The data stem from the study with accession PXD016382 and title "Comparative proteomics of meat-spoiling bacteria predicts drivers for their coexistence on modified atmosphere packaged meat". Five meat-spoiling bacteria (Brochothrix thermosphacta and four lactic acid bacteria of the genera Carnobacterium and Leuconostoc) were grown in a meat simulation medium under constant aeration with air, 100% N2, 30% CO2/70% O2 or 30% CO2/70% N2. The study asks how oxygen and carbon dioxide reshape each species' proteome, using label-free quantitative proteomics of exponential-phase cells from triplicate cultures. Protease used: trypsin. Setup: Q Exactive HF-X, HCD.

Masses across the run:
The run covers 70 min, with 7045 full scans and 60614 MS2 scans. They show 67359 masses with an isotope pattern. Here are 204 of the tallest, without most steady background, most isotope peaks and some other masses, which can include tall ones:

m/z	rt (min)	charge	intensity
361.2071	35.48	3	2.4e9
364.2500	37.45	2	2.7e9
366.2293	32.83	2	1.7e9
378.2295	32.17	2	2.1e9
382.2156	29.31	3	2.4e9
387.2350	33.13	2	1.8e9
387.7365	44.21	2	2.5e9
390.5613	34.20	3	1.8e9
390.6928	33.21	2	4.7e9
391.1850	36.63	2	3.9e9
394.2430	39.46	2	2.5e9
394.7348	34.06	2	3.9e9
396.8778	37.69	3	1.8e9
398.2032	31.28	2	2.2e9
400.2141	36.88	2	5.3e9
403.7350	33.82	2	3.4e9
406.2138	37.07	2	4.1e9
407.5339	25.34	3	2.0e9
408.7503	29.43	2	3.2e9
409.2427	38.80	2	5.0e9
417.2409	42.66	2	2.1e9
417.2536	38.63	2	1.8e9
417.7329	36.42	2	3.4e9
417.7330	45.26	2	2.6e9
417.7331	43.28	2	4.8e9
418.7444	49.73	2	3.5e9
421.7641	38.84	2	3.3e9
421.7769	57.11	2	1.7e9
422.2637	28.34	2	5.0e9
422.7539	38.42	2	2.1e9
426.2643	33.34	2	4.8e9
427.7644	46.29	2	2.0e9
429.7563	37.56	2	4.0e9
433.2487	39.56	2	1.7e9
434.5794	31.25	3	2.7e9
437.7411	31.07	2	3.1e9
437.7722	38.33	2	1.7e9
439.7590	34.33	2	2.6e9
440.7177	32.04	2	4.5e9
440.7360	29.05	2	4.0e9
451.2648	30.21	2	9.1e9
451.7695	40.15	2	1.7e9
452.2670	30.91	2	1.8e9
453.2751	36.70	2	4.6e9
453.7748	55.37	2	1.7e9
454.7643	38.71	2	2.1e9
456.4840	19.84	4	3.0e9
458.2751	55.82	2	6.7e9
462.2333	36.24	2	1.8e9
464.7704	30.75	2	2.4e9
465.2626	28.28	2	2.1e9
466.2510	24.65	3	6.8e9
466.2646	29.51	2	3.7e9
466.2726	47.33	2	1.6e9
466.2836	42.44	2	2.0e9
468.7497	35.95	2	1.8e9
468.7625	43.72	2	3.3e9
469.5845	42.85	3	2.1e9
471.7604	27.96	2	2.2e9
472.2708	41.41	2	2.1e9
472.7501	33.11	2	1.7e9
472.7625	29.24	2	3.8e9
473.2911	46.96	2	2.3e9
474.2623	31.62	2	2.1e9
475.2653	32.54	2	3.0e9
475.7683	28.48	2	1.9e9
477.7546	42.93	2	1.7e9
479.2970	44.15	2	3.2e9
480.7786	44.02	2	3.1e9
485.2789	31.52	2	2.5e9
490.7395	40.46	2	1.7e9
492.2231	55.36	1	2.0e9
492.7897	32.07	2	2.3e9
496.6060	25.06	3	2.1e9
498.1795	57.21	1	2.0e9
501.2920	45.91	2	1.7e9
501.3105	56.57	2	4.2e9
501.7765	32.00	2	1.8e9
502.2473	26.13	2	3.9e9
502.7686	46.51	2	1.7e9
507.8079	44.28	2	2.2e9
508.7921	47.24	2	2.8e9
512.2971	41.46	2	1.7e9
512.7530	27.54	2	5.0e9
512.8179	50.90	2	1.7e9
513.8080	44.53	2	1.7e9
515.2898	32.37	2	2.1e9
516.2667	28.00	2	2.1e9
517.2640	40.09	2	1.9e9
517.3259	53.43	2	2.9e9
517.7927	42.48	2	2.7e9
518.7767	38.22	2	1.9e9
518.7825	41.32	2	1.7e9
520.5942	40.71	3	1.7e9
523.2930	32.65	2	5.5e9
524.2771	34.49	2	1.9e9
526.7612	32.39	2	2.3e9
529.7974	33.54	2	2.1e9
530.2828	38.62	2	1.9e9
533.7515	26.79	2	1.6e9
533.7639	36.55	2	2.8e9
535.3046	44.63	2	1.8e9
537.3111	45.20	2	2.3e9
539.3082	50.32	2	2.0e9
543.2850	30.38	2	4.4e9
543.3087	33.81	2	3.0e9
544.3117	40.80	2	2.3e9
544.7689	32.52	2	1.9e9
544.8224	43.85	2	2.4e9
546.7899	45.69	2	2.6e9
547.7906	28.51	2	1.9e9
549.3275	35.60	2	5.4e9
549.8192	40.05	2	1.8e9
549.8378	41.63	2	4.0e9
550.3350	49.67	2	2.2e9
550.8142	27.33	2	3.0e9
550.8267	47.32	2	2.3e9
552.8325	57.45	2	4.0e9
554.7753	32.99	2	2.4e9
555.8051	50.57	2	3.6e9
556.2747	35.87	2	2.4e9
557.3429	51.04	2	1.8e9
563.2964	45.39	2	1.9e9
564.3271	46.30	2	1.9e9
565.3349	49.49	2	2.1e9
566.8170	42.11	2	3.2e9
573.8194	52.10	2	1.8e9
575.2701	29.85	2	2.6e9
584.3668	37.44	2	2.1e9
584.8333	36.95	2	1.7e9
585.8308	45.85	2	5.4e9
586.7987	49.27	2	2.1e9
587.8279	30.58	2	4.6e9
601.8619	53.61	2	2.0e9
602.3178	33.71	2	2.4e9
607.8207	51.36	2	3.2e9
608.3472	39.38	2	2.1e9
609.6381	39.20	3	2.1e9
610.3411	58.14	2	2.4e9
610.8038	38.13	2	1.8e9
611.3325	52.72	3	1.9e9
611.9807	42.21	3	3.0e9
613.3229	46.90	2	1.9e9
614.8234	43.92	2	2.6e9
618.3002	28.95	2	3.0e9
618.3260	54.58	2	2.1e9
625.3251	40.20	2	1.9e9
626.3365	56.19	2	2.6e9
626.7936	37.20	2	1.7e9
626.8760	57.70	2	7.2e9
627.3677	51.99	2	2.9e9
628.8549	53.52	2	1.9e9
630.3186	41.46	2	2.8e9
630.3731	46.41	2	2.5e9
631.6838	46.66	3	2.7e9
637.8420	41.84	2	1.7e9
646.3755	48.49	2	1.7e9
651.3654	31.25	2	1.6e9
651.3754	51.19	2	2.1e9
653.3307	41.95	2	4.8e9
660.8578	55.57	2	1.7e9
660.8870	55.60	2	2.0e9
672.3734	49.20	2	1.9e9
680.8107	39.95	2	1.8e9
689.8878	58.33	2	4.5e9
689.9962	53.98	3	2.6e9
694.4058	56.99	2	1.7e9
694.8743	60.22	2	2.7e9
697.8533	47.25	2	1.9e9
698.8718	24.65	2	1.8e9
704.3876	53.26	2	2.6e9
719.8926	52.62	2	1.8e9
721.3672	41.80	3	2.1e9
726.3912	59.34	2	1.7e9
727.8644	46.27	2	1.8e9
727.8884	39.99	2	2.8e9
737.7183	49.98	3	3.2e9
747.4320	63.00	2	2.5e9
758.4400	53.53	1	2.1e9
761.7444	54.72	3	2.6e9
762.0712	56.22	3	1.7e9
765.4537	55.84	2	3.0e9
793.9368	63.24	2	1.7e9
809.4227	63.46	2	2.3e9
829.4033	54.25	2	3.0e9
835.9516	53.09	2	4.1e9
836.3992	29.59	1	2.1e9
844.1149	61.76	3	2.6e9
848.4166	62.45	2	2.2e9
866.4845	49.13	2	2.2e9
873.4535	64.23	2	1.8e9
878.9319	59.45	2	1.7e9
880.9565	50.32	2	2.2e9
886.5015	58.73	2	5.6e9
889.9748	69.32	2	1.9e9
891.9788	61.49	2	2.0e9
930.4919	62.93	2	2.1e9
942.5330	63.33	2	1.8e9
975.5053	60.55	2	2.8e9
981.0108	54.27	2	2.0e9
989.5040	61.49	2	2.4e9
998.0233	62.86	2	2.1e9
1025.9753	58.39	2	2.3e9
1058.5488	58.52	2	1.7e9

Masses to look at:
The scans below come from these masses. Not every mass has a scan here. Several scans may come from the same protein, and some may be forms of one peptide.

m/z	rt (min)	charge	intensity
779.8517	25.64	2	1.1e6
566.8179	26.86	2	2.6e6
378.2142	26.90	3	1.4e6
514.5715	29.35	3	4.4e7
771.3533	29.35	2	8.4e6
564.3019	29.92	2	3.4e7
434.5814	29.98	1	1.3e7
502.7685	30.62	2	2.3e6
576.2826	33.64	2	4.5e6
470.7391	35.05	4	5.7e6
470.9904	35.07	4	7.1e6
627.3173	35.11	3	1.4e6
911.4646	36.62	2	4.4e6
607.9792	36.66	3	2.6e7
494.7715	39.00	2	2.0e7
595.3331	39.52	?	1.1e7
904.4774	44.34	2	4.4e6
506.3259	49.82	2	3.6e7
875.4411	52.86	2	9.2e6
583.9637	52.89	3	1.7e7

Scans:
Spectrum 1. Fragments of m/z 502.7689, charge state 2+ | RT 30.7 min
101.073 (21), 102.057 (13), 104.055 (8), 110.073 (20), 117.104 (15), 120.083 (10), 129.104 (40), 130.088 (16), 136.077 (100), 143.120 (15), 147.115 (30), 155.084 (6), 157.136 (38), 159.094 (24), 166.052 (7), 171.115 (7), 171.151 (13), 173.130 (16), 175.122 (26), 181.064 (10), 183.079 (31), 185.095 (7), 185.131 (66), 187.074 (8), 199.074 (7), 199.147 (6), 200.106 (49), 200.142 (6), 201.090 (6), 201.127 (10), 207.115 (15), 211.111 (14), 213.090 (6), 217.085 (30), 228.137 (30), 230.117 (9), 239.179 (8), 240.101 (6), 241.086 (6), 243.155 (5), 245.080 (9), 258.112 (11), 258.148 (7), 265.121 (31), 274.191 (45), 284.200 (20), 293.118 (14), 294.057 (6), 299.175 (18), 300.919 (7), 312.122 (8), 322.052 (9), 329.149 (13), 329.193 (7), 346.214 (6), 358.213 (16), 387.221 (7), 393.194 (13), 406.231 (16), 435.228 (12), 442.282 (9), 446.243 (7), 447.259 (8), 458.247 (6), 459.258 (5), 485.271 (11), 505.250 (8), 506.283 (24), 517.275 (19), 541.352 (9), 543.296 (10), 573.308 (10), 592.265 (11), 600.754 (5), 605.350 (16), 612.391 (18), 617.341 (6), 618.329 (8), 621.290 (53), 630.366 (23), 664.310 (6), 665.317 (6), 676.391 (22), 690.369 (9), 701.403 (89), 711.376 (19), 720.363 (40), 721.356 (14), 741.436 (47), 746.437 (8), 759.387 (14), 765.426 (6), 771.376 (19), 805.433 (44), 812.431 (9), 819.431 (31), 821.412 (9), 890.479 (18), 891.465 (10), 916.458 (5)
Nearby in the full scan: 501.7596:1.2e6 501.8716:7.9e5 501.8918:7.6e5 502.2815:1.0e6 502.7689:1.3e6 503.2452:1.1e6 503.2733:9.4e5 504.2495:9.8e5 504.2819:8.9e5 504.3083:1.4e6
Shortlist: {"AQEAVLAM[+15.9949]R": "99%"}
Annotation: Imm-Q (101.073), Imm-E (102.057), Imm-M (104.055), y1 (175.122), b2-NH3 (183.079), b2 (200.106), b3-NH3 (312.122), b3 (329.149), y3 (393.194), y4-CH4SO (442.282), y8-H2O++ (458.247), y4 (506.283), y5-CH4SO (541.352), y5 (605.350), y6-CH4SO (612.391), y6 (676.391), y7-CH4SO (741.436), y7 (805.433), y8-NH3 (916.458)
Probable co-eluting peptide: IAVVGESGSGK, 2+, precursor 502.28. Ions: y1 (147.115), b2 (185.131), b3 (284.200), y5 (435.228), y7 (621.290), y8 (720.363), y9 (819.431)

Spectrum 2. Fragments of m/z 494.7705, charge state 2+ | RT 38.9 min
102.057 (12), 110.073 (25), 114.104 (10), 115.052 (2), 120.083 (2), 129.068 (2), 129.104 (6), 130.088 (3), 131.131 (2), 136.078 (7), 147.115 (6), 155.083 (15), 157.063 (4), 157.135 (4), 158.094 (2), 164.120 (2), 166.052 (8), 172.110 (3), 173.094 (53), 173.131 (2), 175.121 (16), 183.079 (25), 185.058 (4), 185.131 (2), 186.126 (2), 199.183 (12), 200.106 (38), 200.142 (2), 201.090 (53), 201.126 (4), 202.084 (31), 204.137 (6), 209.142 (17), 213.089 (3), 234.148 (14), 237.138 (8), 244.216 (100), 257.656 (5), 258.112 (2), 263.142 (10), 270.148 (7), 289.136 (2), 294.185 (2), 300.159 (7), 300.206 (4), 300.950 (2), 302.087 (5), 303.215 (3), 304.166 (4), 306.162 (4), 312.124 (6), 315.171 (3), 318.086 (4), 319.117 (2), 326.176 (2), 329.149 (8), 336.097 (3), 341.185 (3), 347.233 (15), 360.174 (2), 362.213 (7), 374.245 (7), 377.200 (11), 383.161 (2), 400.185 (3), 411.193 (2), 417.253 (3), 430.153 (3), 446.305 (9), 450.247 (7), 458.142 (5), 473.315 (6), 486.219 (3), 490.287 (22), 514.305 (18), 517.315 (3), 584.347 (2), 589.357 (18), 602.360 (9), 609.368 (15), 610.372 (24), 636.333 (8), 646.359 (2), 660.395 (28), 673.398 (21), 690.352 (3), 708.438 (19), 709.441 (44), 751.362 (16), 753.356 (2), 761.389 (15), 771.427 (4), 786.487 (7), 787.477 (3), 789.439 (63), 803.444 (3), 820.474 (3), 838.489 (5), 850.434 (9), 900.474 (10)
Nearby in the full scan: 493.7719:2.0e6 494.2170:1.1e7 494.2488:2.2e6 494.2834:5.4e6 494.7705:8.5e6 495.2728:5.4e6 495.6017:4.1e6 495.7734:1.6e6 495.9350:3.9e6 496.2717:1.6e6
Compared with scan 1, the neutral mass is about 16.00 Da lighter. Recurring here: that scan's b2, b3 and y1. Moved by the same mass: scan 1's y3 to 377.200, y4 to 490.287, y5 to 589.357, y6 to 660.395, y7 to 789.439.
Shortlist: {"AQEAVLAMR": "99%"}
Annotation: Imm-E (102.057), y1-NH3 (158.094), a2 (172.110), y1 (175.121), b2-NH3 (183.079), b2 (200.106), y2-NH3 (289.136), internal EAV (300.159), y2 (306.162), b3-NH3 (312.124), b3 (329.149), y3-NH3 (360.174), y3 (377.200), b4-NH3 (383.161), b4 (400.185), y8-H2O++ (450.247), y4 (490.287), y5 (589.357), y6 (660.395), y7-H2O (771.427), y7 (789.439), y8-NH3 (900.474)

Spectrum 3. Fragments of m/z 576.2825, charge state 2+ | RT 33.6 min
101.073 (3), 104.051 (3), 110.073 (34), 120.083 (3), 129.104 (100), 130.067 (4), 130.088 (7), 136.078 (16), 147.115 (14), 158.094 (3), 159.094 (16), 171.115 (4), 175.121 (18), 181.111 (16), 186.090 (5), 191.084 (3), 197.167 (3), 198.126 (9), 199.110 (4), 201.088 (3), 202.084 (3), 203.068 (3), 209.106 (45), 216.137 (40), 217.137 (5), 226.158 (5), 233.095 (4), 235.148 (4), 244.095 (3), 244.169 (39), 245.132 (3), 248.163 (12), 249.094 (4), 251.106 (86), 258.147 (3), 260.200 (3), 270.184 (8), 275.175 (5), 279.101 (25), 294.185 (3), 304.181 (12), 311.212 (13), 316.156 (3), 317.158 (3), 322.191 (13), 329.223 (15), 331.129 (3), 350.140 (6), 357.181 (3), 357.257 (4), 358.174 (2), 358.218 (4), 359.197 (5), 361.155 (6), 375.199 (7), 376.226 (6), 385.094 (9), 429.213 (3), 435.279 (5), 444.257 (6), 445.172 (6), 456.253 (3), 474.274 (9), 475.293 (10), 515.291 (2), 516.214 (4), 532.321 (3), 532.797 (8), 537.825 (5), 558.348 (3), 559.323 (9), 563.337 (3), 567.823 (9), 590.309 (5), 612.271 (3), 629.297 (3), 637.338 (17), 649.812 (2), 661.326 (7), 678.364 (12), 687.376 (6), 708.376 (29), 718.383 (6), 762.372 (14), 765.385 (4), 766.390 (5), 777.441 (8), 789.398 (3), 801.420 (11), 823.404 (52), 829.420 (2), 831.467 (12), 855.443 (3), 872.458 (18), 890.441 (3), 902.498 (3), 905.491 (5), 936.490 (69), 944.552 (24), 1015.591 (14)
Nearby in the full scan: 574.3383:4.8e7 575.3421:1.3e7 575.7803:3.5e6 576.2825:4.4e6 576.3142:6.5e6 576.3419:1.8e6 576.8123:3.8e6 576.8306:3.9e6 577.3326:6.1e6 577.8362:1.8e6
Shortlist: {"DYANSNEIPK at M+1": "80%"}
Annotation: y1-H2O (129.104), y1-NH3 (130.088), Imm-Y (136.078), y1 (147.115), y2-H2O (226.158), y2 (244.169), a2 (251.106), b2 (279.101), internal SNE (331.129), b3 (350.140), internal NEI (357.181), y3 (357.257), internal NSNE (445.172), y6 (687.376), y7 (801.420), y8 (872.458)

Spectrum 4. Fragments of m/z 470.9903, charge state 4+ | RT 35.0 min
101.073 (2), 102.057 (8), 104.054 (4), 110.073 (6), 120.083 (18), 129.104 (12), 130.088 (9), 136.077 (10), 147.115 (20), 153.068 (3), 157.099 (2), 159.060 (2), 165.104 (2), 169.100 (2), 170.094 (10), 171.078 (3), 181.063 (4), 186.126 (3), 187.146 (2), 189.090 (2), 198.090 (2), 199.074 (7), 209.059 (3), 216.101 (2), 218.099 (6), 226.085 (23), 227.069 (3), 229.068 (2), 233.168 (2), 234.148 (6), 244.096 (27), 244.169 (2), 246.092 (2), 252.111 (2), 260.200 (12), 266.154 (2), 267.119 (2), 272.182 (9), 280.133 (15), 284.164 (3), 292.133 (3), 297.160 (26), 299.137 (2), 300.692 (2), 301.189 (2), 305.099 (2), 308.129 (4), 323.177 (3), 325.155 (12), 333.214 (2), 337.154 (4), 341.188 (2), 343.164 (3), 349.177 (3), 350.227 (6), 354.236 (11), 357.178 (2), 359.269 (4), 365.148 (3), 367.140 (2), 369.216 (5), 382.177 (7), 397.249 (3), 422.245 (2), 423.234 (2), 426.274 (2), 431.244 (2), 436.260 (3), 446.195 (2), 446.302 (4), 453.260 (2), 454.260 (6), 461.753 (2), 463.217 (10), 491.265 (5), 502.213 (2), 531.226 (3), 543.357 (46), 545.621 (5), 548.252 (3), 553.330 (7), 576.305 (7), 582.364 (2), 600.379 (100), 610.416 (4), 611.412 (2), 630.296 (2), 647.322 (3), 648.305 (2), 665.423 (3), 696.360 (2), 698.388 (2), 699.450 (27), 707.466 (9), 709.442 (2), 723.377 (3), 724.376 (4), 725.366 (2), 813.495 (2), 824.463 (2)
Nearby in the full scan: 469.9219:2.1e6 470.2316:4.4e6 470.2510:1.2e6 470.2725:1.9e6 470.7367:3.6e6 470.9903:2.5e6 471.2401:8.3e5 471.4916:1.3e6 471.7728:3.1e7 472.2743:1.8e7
Shortlist: {"NMYDNHPATEPPRIPK at M+1": "75%"}
Annotation: Imm-E (102.057), Imm-M (104.054), Imm-H (110.073), y1-H2O (129.104), y1-NH3 (130.088), Imm-Y (136.077), y1 (147.115), a2 (218.099), b2-NH3 (229.068), y2 (244.169), b2 (246.092), y6++ (354.236), y10+++ (369.216), y13+++ (491.265), y14+++ (545.621), y10++ (553.330), y5 (610.416), y6 (707.466)

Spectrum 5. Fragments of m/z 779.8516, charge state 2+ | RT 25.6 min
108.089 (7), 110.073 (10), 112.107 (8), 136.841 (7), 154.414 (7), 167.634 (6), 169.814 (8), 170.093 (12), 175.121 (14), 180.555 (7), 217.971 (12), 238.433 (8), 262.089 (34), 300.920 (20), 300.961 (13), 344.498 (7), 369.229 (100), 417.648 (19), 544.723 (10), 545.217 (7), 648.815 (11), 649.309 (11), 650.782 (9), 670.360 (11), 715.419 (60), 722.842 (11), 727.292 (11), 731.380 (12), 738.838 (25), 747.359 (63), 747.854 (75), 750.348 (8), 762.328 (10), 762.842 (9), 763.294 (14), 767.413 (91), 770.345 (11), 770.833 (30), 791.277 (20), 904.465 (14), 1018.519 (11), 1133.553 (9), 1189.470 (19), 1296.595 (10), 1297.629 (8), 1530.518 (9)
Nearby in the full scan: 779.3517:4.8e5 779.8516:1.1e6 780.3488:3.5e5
Shortlist: {"NM[+15.9949]YDNHPATEPPR at M+1": "99%"}
Annotation: Imm-H (110.073), y1 (175.121), b2 (262.089), y3 (369.229), y11++ (648.815), y6 (670.360), b6-CH4SO (727.292), y7 (767.413), p-H2O++ (770.345), p-NH3++ (770.833), y8 (904.465), y9 (1018.519), y10 (1133.553), b10 (1189.470)

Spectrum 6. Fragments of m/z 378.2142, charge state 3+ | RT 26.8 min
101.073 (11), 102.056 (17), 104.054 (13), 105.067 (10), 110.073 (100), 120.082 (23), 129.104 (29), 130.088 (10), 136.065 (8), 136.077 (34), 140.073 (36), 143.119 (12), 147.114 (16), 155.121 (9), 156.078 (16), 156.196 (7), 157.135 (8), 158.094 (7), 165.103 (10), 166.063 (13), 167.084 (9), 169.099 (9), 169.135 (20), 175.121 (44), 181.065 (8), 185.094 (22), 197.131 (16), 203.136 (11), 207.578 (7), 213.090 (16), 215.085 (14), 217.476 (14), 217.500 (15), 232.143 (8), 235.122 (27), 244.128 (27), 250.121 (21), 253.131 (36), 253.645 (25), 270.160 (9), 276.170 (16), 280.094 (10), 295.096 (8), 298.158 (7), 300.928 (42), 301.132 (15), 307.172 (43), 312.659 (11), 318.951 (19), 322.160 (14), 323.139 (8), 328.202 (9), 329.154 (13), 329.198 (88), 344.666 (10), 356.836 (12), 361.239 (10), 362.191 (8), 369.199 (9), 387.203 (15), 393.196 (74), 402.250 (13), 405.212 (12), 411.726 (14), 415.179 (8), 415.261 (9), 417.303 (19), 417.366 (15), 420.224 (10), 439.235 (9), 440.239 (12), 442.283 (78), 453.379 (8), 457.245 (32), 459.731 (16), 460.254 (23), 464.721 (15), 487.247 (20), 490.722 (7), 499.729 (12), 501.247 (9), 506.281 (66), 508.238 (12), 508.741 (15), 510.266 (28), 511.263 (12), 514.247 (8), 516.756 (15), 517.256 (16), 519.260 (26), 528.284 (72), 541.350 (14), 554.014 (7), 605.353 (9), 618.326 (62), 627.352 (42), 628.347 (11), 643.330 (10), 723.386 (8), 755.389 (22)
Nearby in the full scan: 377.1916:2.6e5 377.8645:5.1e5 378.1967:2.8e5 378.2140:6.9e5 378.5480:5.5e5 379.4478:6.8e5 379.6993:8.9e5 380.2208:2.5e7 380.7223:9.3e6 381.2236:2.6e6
Compared with scan 1, this peptide measures about 128.10 Da heavier. Shared peaks include that scan's y1, y3, y4 and y5. Moved by the same mass: that scan's b2 to 328.202 (b3 here), b3 to 457.245 (b4 here).
Shortlist: {"KAQEAVLAM[+15.9949]R": "99%"}
Annotation: Imm-Q (101.073), Imm-E (102.056), Imm-M (104.054), y1-NH3 (158.094), y1 (175.121), y4++ (253.645), y2 (322.160), b3 (328.202), y3-CH4SO (329.198), y3 (393.196), b4-H2O (439.235), y4-CH4SO (442.283), b4 (457.245), y4 (506.281), b5-NH3 (511.263), b5 (528.284), y5-CH4SO (541.350), y5 (605.353), b6 (627.352)

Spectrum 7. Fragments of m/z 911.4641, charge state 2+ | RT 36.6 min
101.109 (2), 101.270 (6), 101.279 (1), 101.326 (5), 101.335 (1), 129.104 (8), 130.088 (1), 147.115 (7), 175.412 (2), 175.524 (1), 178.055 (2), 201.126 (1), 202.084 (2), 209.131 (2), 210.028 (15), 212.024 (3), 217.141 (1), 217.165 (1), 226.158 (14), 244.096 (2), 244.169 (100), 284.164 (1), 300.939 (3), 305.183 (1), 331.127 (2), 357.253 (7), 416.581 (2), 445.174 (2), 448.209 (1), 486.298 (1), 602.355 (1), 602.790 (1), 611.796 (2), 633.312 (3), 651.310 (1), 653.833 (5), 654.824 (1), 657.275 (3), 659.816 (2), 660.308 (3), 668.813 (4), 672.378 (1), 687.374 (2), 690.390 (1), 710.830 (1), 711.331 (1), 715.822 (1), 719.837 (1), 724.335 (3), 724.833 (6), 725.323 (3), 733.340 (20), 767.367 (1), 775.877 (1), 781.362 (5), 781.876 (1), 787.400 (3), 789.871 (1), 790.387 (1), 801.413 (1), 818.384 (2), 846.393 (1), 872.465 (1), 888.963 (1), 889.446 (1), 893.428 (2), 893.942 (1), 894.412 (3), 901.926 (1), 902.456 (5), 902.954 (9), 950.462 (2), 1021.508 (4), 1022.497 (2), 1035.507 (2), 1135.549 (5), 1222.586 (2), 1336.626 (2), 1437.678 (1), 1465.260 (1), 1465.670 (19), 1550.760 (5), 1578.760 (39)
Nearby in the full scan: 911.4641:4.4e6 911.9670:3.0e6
Shortlist: {"LSTVDRDYANSNEIPK": "99%"}
Annotation: Imm-K (101.109), y1-H2O (129.104), y1-NH3 (130.088), y1 (147.115), b2 (201.126), internal NS (202.084), y2-H2O (226.158), internal NE (244.096), y2 (244.169), b3-H2O (284.164), internal SNE (331.127), y3 (357.253), internal NSNE (445.174), y4 (486.298), b11-H2O++ (602.790), b11++ (611.796), y11++ (653.833), b12-H2O++ (659.816), b12-NH3++ (660.308), b12++ (668.813), b6 (672.378), y6 (687.374), b13-H2O++ (724.335), b13-NH3++ (724.833), b13++ (733.340), b14-NH3++ (781.362), b7 (787.400), b14++ (789.871), y7 (801.413), y15-NH3++ (846.393), y8 (872.465), p-H2O++ (902.456), p-NH3++ (902.954), b8 (950.462), b9 (1021.508), y9 (1035.507), b10 (1135.549), b11 (1222.586), b12 (1336.626), a13 (1437.678), b13 (1465.670), a14 (1550.760), b14 (1578.760)

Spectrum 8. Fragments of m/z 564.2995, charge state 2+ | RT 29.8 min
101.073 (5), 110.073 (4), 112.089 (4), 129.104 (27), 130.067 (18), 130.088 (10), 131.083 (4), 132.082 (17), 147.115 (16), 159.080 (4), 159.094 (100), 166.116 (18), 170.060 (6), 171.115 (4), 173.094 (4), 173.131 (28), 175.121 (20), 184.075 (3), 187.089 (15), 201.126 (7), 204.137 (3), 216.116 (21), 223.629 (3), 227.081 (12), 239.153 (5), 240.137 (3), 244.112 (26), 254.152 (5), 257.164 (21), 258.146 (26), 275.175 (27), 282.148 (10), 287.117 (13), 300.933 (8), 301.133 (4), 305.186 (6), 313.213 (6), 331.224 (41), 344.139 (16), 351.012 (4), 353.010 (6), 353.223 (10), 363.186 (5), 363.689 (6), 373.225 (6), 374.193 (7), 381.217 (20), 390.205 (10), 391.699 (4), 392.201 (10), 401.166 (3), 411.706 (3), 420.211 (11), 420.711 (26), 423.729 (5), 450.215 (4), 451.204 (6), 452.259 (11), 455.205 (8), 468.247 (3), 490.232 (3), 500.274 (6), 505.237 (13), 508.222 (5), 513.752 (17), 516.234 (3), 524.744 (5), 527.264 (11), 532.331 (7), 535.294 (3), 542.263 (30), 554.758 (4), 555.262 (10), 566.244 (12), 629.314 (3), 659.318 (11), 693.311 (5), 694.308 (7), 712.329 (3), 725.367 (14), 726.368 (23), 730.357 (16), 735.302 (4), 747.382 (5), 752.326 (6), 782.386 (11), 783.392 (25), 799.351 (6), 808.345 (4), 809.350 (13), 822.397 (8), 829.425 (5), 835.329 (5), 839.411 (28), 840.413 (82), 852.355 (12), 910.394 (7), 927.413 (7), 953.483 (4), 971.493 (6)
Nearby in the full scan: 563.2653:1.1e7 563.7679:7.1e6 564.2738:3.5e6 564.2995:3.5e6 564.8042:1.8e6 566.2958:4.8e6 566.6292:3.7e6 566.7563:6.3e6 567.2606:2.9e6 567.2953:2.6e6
Shortlist: {"[-17.0265]-QAVVATEDRR": "90%"}
Annotation: Imm-Q (101.073), Imm-R-NH3 (112.089), y1 (175.121), a3 (254.152), b3 (282.148), y2-H2O (313.213), y2 (331.224), a4 (353.223), y6++ (374.193), b4 (381.217), y7++ (423.729), b5 (452.259), y9-NH3++ (500.274), b6-H2O (535.294), y5-NH3 (659.318), y6-NH3 (730.357), y6 (747.382), y7-NH3 (829.425), b9 (953.483)

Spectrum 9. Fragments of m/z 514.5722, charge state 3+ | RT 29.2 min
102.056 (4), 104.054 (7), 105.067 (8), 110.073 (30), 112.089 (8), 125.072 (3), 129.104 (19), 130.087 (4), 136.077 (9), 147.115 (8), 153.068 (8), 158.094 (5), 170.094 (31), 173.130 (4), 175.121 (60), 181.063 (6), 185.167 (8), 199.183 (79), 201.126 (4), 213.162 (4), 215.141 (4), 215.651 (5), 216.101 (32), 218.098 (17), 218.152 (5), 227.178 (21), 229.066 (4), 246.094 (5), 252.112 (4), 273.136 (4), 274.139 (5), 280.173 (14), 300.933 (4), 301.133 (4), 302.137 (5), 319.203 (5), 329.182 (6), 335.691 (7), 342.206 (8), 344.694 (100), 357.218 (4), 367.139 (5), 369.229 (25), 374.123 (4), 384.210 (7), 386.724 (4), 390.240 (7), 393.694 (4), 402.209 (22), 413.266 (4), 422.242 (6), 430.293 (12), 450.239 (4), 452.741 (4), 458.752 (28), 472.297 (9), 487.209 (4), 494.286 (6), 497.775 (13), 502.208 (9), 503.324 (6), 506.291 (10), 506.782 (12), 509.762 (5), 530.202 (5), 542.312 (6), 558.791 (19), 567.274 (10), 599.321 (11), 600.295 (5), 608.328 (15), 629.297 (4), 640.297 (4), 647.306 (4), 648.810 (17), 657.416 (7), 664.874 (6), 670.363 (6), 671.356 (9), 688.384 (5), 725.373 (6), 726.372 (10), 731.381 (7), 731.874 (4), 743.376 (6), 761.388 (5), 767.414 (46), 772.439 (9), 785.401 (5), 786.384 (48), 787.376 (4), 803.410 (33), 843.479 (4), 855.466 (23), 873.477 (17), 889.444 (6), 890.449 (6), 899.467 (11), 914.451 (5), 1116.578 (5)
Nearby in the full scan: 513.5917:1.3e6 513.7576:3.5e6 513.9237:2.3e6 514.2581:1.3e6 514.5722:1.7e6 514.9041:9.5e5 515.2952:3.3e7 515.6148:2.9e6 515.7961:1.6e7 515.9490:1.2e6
Shortlist: {"NMYDNHPATEPPR": "99%"}
Annotation: Imm-E (102.056), Imm-M (104.054), Imm-H (110.073), Imm-R-NH3 (112.089), Imm-Y (136.077), y1-NH3 (158.094), y1 (175.121), a2 (218.098), b2-NH3 (229.066), b2 (246.094), internal ATE (302.137), internal DNH (367.139), y3 (369.229), y7++ (384.210), y8++ (452.741), y9++ (509.762), internal YDNH (530.202), y10++ (567.274), y5 (599.321), y11-NH3++ (640.297), y11++ (648.810), y6 (670.363), y7 (767.414)

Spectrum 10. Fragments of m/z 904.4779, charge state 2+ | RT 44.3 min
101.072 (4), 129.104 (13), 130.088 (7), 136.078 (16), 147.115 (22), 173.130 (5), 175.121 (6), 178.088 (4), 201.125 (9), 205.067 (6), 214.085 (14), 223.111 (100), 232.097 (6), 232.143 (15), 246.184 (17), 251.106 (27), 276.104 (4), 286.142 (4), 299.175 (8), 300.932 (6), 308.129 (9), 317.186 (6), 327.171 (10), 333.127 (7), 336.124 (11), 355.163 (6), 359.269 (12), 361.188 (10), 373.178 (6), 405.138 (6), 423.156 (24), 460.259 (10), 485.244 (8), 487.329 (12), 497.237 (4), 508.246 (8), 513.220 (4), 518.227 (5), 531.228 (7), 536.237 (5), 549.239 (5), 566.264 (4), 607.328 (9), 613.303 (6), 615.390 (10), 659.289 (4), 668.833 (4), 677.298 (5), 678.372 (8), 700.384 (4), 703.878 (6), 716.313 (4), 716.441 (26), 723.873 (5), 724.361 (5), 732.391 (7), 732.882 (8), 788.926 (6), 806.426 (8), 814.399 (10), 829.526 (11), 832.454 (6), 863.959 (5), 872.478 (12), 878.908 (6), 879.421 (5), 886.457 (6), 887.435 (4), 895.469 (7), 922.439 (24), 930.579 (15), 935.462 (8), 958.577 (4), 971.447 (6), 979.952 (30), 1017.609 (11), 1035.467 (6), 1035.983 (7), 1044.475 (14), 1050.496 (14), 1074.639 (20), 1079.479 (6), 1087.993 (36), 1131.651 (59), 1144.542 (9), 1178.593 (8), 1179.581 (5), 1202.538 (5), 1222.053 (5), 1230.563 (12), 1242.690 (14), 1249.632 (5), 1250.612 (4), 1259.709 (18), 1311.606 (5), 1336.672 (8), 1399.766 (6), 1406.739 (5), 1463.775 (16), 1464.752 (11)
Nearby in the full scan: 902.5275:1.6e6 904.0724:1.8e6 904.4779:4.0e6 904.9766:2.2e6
Shortlist: {"GSSLGM[+15.9949]QGGSTLTQQLVK": "99%"}
Annotation: Imm-Q (101.072), y1-H2O (129.104), y1-NH3 (130.088), y1 (147.115), b3-H2O (214.085), b3 (232.097), y2 (246.184), b4-H2O (327.171), internal GM[+15.9949]Q (333.127), y3 (359.269), b6-CH4SO (485.244), y4 (487.329), b6-H2O (531.228), b6 (549.239), b7-CH4SO (613.303), y5 (615.390), b7-H2O (659.289), b7 (677.298), y13++ (703.878), b8-H2O (716.313), y6 (716.441), y14-NH3++ (723.873), y14++ (732.391), y15++ (788.926), y7 (829.526), y16++ (832.454), p-CH4SO++ (872.478), p-H2O++ (895.469), y8 (930.579), y9 (1017.609), y10 (1074.639), y11 (1131.651), y12-NH3 (1242.690), y12 (1259.709), y14-CH4SO (1399.766), y13 (1406.739), y14 (1463.775)

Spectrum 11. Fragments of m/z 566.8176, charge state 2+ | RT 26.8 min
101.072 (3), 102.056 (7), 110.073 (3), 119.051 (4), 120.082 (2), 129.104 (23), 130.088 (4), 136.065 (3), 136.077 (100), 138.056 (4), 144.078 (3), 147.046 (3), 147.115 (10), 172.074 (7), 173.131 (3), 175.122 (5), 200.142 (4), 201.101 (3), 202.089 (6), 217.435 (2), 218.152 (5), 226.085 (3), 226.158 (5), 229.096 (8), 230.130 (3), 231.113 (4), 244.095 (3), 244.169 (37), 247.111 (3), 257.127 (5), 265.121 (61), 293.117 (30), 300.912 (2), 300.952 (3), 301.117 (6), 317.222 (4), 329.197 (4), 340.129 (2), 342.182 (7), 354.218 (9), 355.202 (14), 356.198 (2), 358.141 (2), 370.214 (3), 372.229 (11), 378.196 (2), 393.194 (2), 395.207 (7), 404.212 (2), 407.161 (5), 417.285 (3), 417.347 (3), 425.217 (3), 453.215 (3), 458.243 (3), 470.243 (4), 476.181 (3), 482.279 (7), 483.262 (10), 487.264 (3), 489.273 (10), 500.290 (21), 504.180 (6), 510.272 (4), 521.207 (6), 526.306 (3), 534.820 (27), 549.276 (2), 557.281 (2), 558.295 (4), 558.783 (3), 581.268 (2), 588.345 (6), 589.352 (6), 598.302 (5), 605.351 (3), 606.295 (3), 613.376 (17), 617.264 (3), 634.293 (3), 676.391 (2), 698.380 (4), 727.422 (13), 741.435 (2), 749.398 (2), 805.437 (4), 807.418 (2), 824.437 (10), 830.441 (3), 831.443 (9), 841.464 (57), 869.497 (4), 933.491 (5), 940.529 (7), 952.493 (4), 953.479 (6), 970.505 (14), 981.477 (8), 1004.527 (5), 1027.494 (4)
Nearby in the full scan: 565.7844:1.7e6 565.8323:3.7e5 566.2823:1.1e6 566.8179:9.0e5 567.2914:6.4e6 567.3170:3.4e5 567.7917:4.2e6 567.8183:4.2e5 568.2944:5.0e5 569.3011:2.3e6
The same neutral mass as scan 6, at another charge and at about the same time. Shared peaks include scan 6's y1, y3 and y5.
Shortlist: {"KAQEAVLAM[+15.9949]R": "90%"}
Annotation: Imm-Q (101.072), Imm-E (102.056), y1 (175.122), b2 (200.142), y3-CH4SO (329.197), y3 (393.194), y8-H2O++ (458.243), b5-H2O (510.272), p-CH4SO++ (534.820), p-NH3++ (558.295), y5 (605.351), y6 (676.391), y7-CH4SO (741.435), y7 (805.437), y8-CH4SO (869.497), y8 (933.491), y9-CH4SO (940.529), y9 (1004.527)
Probable co-eluting peptide: NGENQVGDVAK, 2+, precursor 565.78. Ions: y1 (147.115), b2 (172.074), y2 (218.152), b3 (301.117), y3 (317.222), y5 (489.273), y6 (588.345)

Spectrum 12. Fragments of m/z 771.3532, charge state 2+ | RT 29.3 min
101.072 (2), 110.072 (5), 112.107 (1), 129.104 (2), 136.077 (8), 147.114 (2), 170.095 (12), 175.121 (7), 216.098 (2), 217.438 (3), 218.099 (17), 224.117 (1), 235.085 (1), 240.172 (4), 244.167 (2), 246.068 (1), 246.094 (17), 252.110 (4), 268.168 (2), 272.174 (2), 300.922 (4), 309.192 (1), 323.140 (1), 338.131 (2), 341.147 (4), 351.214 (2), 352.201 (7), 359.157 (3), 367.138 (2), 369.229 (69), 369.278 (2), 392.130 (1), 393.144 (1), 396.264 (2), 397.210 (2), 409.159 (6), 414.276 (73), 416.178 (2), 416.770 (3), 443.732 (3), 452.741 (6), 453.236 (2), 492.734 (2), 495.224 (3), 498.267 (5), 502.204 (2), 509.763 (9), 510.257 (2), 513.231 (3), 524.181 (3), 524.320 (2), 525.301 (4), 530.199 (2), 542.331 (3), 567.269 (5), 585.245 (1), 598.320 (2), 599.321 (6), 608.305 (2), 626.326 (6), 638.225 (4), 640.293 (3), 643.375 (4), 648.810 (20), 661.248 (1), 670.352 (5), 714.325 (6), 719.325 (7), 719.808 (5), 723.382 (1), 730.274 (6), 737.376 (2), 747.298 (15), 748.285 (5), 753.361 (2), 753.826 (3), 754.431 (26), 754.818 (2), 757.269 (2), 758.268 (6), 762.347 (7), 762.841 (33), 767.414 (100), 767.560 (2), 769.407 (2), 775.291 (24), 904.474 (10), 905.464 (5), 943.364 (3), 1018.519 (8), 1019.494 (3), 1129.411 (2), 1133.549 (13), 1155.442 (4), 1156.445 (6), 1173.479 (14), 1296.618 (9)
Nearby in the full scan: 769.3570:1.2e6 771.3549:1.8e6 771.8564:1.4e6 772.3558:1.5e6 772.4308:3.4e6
The same neutral mass as scan 9, at another charge and at about the same time. Recurring here: that scan's b2, y1, y3, y5, y7, y8++, y9++ and y11++.
Shortlist: {"NMYDNHPATEPPR": "99%"}
Annotation: Imm-H (110.072), Imm-Y (136.077), y1 (175.121), a2 (218.099), internal NH-CO (224.117), b2 (246.094), internal NH (252.110), y2 (272.174), y3-NH3 (352.201), internal DNH (367.138), y3 (369.229), b3-NH3 (392.130), internal YDN (393.144), b3 (409.159), y8-H2O++ (443.732), y8++ (452.741), y4 (498.267), y9++ (509.763), b4 (524.181), y5 (599.321), b5 (638.225), y11-NH3++ (640.293), y11++ (648.810), y12++ (714.325), a6 (747.298), b6-NH3 (758.268), p-H2O++ (762.347), p-NH3++ (762.841), y7 (767.414), b6 (775.291), y8 (904.474), y9 (1018.519), y10 (1133.549), b10-NH3 (1156.445), b10 (1173.479), y11 (1296.618)

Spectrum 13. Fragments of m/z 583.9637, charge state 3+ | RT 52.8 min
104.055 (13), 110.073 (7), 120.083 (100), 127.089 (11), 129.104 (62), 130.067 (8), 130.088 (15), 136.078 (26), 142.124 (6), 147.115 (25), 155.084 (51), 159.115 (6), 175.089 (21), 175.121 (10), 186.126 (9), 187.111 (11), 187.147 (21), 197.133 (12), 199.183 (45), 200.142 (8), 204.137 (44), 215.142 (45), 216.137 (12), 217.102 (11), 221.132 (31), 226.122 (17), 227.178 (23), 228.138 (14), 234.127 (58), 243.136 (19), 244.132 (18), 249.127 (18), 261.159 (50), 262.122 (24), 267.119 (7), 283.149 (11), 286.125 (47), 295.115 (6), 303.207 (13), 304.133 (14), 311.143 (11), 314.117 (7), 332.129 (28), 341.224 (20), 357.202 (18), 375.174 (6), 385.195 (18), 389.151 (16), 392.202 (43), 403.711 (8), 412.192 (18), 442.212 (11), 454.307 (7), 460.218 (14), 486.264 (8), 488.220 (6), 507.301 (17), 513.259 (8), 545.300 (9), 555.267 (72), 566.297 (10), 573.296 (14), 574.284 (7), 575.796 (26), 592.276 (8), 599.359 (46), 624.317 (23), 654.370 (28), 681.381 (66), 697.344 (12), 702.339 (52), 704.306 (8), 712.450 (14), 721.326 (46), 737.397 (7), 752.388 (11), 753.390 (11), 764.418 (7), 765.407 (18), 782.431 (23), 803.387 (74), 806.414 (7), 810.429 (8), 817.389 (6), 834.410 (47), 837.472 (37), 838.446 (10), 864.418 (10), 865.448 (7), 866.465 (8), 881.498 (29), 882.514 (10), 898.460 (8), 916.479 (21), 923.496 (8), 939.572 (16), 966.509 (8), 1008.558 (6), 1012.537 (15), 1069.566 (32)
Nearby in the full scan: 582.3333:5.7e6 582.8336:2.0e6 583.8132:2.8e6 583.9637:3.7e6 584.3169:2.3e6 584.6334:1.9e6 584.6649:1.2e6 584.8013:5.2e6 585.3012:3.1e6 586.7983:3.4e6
Shortlist: {"NFSKDEILTFYMNK": "99%"}
Annotation: Imm-M (104.055), Imm-F (120.083), y1-H2O (129.104), y1-NH3 (130.088), Imm-Y (136.078), y1 (147.115), a2 (234.127), y2-NH3 (244.132), y2 (261.159), b2 (262.122), b3-NH3 (332.129), y3-NH3 (375.174), y3 (392.202), internal TFY (412.192), internal KDEI (486.264), y4 (555.267), b5 (592.276), y5 (702.339), b6 (721.326), y6 (803.387), a7 (806.414), b7-NH3 (817.389), b7 (834.410), y7-H2O (898.460), y7 (916.479), y8-NH3 (1012.537)

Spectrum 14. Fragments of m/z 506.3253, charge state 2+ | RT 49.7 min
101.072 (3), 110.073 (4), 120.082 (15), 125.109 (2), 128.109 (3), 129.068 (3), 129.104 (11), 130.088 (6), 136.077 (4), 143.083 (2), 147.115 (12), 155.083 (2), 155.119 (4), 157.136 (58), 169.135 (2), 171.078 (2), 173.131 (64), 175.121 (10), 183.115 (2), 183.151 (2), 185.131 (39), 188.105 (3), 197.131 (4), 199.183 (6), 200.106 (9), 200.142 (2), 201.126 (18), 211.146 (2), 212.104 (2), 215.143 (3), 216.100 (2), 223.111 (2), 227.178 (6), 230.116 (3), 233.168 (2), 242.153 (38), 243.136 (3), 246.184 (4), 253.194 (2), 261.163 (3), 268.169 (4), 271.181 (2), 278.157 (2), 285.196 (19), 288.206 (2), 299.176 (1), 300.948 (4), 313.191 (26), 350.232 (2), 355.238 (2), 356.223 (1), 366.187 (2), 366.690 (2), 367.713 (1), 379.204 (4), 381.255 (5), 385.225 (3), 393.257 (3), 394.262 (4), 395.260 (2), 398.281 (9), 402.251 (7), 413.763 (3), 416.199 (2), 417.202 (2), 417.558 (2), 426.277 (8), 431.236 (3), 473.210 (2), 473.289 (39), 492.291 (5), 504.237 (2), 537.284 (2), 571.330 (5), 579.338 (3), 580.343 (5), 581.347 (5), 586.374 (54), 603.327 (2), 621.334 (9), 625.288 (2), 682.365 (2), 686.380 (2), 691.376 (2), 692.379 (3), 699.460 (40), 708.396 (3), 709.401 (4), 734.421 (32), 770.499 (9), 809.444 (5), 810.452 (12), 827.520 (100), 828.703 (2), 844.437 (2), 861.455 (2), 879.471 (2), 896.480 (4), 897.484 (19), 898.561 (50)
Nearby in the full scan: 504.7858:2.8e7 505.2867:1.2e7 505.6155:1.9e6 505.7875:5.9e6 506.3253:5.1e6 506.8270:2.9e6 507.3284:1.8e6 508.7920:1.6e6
Shortlist: {"IAGALLANIR": "99%"}
Annotation: internal AG-CO (101.072), internal AG (129.068), a2 (157.136), y1 (175.121), b2 (185.131), internal LL-CO (199.183), internal AGA (200.106), internal LL (227.178), b3 (242.153), y2-NH3 (271.181), a4 (285.196), y2 (288.206), internal LAN (299.176), b4 (313.191), y6++ (350.232), internal GALL (355.238), y3-NH3 (385.225), a5 (398.281), y3 (402.251), b5 (426.277), y4 (473.289), y5 (586.374), y6 (699.460), y7 (770.499), y8 (827.520), y9 (898.561)

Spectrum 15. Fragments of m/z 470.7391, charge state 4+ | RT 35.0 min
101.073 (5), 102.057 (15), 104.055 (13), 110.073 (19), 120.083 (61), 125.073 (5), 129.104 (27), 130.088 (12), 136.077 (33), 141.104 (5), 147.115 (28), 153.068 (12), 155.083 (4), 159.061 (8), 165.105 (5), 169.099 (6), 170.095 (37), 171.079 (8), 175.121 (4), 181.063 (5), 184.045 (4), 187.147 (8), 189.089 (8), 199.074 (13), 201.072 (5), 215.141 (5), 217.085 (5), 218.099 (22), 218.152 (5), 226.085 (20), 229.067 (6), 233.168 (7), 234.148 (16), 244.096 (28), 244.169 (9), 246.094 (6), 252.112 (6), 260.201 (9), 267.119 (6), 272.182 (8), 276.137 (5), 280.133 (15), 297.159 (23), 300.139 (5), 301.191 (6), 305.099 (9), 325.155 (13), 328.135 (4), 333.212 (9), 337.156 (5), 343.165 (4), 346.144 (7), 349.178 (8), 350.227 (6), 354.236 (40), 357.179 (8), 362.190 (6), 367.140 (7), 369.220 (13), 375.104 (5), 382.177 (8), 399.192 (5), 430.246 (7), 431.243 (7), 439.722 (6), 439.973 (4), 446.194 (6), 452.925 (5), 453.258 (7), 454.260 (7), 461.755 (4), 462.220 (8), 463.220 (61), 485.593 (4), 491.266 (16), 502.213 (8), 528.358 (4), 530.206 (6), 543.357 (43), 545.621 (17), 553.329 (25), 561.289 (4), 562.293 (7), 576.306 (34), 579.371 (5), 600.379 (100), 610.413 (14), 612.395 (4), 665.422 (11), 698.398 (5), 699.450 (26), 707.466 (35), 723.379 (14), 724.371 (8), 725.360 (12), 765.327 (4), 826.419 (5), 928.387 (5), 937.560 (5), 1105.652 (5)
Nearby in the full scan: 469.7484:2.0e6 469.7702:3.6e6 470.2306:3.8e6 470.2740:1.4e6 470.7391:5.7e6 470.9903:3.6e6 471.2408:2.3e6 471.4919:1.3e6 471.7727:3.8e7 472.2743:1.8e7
Against scan 9, the neutral mass is about 338.23 Da heavier. The peaks in common include that scan's b2. Shifted by that mass, divided by the ion's charge: scan 9's y3 to 707.466 (y6 here), y5 to 937.560 (y8 here), y7 to 1105.652 (y10 here), y7++ to 553.329 (y10++ here).
Shortlist: {"NMYDNHPATEPPRIPK": "99%"}
Annotation: Imm-E (102.057), Imm-M (104.055), Imm-H (110.073), y1-H2O (129.104), y1-NH3 (130.088), Imm-Y (136.077), y1 (147.115), a2 (218.099), b2-NH3 (229.067), y2 (244.169), b2 (246.094), y6++ (354.236), internal DNH (367.140), y10+++ (369.220), internal PATE (399.192), y12+++ (452.925), y12+++ 13C (453.258), y13+++ (491.266), internal YDNH (530.206), y14+++ (545.621), y10++ (553.329), y5 (610.413), y6 (707.466), y8 (937.560), y10 (1105.652)

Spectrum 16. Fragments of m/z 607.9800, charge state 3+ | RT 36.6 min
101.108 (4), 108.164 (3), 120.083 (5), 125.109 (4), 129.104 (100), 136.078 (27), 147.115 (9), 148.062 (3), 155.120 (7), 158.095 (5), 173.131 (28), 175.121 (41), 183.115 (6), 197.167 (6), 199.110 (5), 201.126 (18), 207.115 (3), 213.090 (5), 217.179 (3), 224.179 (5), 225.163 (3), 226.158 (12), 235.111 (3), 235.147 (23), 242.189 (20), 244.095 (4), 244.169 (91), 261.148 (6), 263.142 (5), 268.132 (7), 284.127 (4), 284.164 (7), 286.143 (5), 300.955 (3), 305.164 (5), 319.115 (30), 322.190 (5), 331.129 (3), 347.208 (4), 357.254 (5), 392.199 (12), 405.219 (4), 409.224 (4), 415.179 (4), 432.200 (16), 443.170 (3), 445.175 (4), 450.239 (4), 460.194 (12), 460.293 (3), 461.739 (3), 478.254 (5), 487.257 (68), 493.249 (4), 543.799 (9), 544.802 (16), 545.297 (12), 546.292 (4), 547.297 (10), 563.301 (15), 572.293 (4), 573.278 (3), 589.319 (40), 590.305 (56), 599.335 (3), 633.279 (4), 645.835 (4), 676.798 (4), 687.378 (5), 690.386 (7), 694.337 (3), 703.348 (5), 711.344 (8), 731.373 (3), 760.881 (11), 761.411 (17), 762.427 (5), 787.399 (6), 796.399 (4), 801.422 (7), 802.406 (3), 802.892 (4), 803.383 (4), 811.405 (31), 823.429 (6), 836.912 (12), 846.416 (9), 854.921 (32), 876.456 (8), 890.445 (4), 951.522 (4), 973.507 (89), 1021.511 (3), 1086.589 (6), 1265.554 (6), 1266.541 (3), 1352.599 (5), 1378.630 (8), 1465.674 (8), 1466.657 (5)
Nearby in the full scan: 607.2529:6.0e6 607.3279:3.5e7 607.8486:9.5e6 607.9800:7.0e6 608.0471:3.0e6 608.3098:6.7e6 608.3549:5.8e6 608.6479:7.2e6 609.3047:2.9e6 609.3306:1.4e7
Same neutral mass as scan 7, at another charge and at about the same time. The peaks in common include that scan's b7, b9, b13, y1, y2, y3, y6 and y7.
Shortlist: {"LSTVDRDYANSNEIPK": "99%"}
Annotation: Imm-K (101.108), y1-H2O (129.104), Imm-Y (136.078), y1 (147.115), a2 (173.131), b2-H2O (183.115), b2 (201.126), y2-H2O (226.158), y2 (244.169), b3-H2O (284.164), internal SNE (331.129), y3 (357.254), internal NSNE (445.175), y6 (687.378), y12++ (711.344), y13++ (760.881), b7 (787.399), y7 (801.422), y14-H2O++ (802.406), y14-NH3++ (802.892), y14++ (811.405), y15-NH3++ (846.416), y15++ (854.921), b9 (1021.511), b13 (1465.674)

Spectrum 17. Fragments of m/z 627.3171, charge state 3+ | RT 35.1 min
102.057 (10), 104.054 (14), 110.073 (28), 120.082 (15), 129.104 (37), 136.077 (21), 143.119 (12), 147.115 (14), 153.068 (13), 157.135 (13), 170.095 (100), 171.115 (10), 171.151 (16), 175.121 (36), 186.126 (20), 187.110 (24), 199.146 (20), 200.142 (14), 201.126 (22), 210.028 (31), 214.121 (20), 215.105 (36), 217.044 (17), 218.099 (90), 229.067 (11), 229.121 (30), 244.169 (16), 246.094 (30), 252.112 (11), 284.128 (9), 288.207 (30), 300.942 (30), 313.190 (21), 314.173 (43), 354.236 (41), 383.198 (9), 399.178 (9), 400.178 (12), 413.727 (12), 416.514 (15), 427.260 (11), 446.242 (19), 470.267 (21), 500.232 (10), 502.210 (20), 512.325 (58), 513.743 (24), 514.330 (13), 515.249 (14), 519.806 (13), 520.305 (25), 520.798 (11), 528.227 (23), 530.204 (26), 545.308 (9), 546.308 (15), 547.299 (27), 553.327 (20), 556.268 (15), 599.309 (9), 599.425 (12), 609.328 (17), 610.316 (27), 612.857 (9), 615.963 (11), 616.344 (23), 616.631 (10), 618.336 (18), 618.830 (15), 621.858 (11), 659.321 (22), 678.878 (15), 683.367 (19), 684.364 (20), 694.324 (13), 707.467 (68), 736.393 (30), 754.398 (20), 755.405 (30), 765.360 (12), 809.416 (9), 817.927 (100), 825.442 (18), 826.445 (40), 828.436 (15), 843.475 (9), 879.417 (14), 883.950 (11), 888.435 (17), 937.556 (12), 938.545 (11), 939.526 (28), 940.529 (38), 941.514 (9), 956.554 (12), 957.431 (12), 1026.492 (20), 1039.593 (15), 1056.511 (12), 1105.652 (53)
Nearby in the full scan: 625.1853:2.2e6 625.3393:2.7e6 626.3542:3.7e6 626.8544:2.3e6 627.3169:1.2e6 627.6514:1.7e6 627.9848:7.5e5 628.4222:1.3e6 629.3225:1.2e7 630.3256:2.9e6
The same neutral mass as scan 15, in a different charge state and at about the same time. Shared peaks include scan 15's b2, y1, y2, y6, y6++, y8, y10 and y10++.
Shortlist: {"NMYDNHPATEPPRIPK": "99%"}
Annotation: Imm-E (102.057), Imm-M (104.054), Imm-H (110.073), y1-H2O (129.104), Imm-Y (136.077), y1 (147.115), a2 (218.099), b2-NH3 (229.067), y2 (244.169), b2 (246.094), y6++ (354.236), internal YDNH (530.204), y10++ (553.327), y11-H2O++ (612.857), y11++ (621.858), y12++ (678.878), y6 (707.467), y13++ (736.393), y14-NH3++ (809.416), y14++ (817.927), y8 (937.556), y10 (1105.652)

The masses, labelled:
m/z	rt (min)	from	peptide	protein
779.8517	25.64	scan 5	NM[+15.9949]YDNHPATEPPR at M+1	Multimodular transpeptidase-transglycosylase / Penicillin-binding protein 1A/1B (PBP1) (A0ABP2B1I1)
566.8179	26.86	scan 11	KAQEAVLAM[+15.9949]R	Multimodular transpeptidase-transglycosylase / Penicillin-binding protein 1A/1B (PBP1) (A0ABP2B1I1)
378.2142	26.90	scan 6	KAQEAVLAM[+15.9949]R	Multimodular transpeptidase-transglycosylase / Penicillin-binding protein 1A/1B (PBP1) (A0ABP2B1I1)
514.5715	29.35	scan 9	NMYDNHPATEPPR	Multimodular transpeptidase-transglycosylase / Penicillin-binding protein 1A/1B (PBP1) (A0ABP2B1I1)
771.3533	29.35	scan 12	NMYDNHPATEPPR	Multimodular transpeptidase-transglycosylase / Penicillin-binding protein 1A/1B (PBP1) (A0ABP2B1I1)
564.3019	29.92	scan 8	[-17.0265]-QAVVATEDRR	Multimodular transpeptidase-transglycosylase / Penicillin-binding protein 1A/1B (PBP1) (A0ABP2B1I1)
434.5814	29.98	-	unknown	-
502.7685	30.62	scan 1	AQEAVLAM[+15.9949]R	Multimodular transpeptidase-transglycosylase / Penicillin-binding protein 1A/1B (PBP1) (A0ABP2B1I1)
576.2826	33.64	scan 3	DYANSNEIPK at M+1 (uncertain)	Multimodular transpeptidase-transglycosylase / Penicillin-binding protein 1A/1B (PBP1) (A0ABP2B1I1), if the peptide is right
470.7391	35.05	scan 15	NMYDNHPATEPPRIPK	Multimodular transpeptidase-transglycosylase / Penicillin-binding protein 1A/1B (PBP1) (A0ABP2B1I1)
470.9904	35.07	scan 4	NMYDNHPATEPPRIPK at M+1 (uncertain)	Multimodular transpeptidase-transglycosylase / Penicillin-binding protein 1A/1B (PBP1) (A0ABP2B1I1), if the peptide is right
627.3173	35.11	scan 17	NMYDNHPATEPPRIPK	Multimodular transpeptidase-transglycosylase / Penicillin-binding protein 1A/1B (PBP1) (A0ABP2B1I1)
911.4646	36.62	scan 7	LSTVDRDYANSNEIPK	Multimodular transpeptidase-transglycosylase / Penicillin-binding protein 1A/1B (PBP1) (A0ABP2B1I1)
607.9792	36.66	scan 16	LSTVDRDYANSNEIPK	Multimodular transpeptidase-transglycosylase / Penicillin-binding protein 1A/1B (PBP1) (A0ABP2B1I1)
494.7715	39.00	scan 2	AQEAVLAMR	Multimodular transpeptidase-transglycosylase / Penicillin-binding protein 1A/1B (PBP1) (A0ABP2B1I1)
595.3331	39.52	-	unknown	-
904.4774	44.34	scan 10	GSSLGM[+15.9949]QGGSTLTQQLVK	Multimodular transpeptidase-transglycosylase / Penicillin-binding protein 1A/1B (PBP1) (A0ABP2B1I1)
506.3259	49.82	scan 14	IAGALLANIR	Multimodular transpeptidase-transglycosylase / Penicillin-binding protein 1A/1B (PBP1) (A0ABP2B1I1)
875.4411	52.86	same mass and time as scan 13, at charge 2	NFSKDEILTFYMNK	Multimodular transpeptidase-transglycosylase / Penicillin-binding protein 1A/1B (PBP1) (A0ABP2B1I1)
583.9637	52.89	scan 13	NFSKDEILTFYMNK	Multimodular transpeptidase-transglycosylase / Penicillin-binding protein 1A/1B (PBP1) (A0ABP2B1I1)

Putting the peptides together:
- Scans 1, 2, 5, 6, 7, 8, 9, 10, 11, 12, 13, 14, 15, 16 and 17: 9 peptides of Multimodular transpeptidase-transglycosylase / Penicillin-binding protein 1A/1B (PBP1) (C122C_1838, A0ABP2B1I1). These scans cover residues 15-30, 103-118, 122-131, 143-170, 186-195 and 199-212 of its 722 residues. Scans 3 and 4 may belong here too.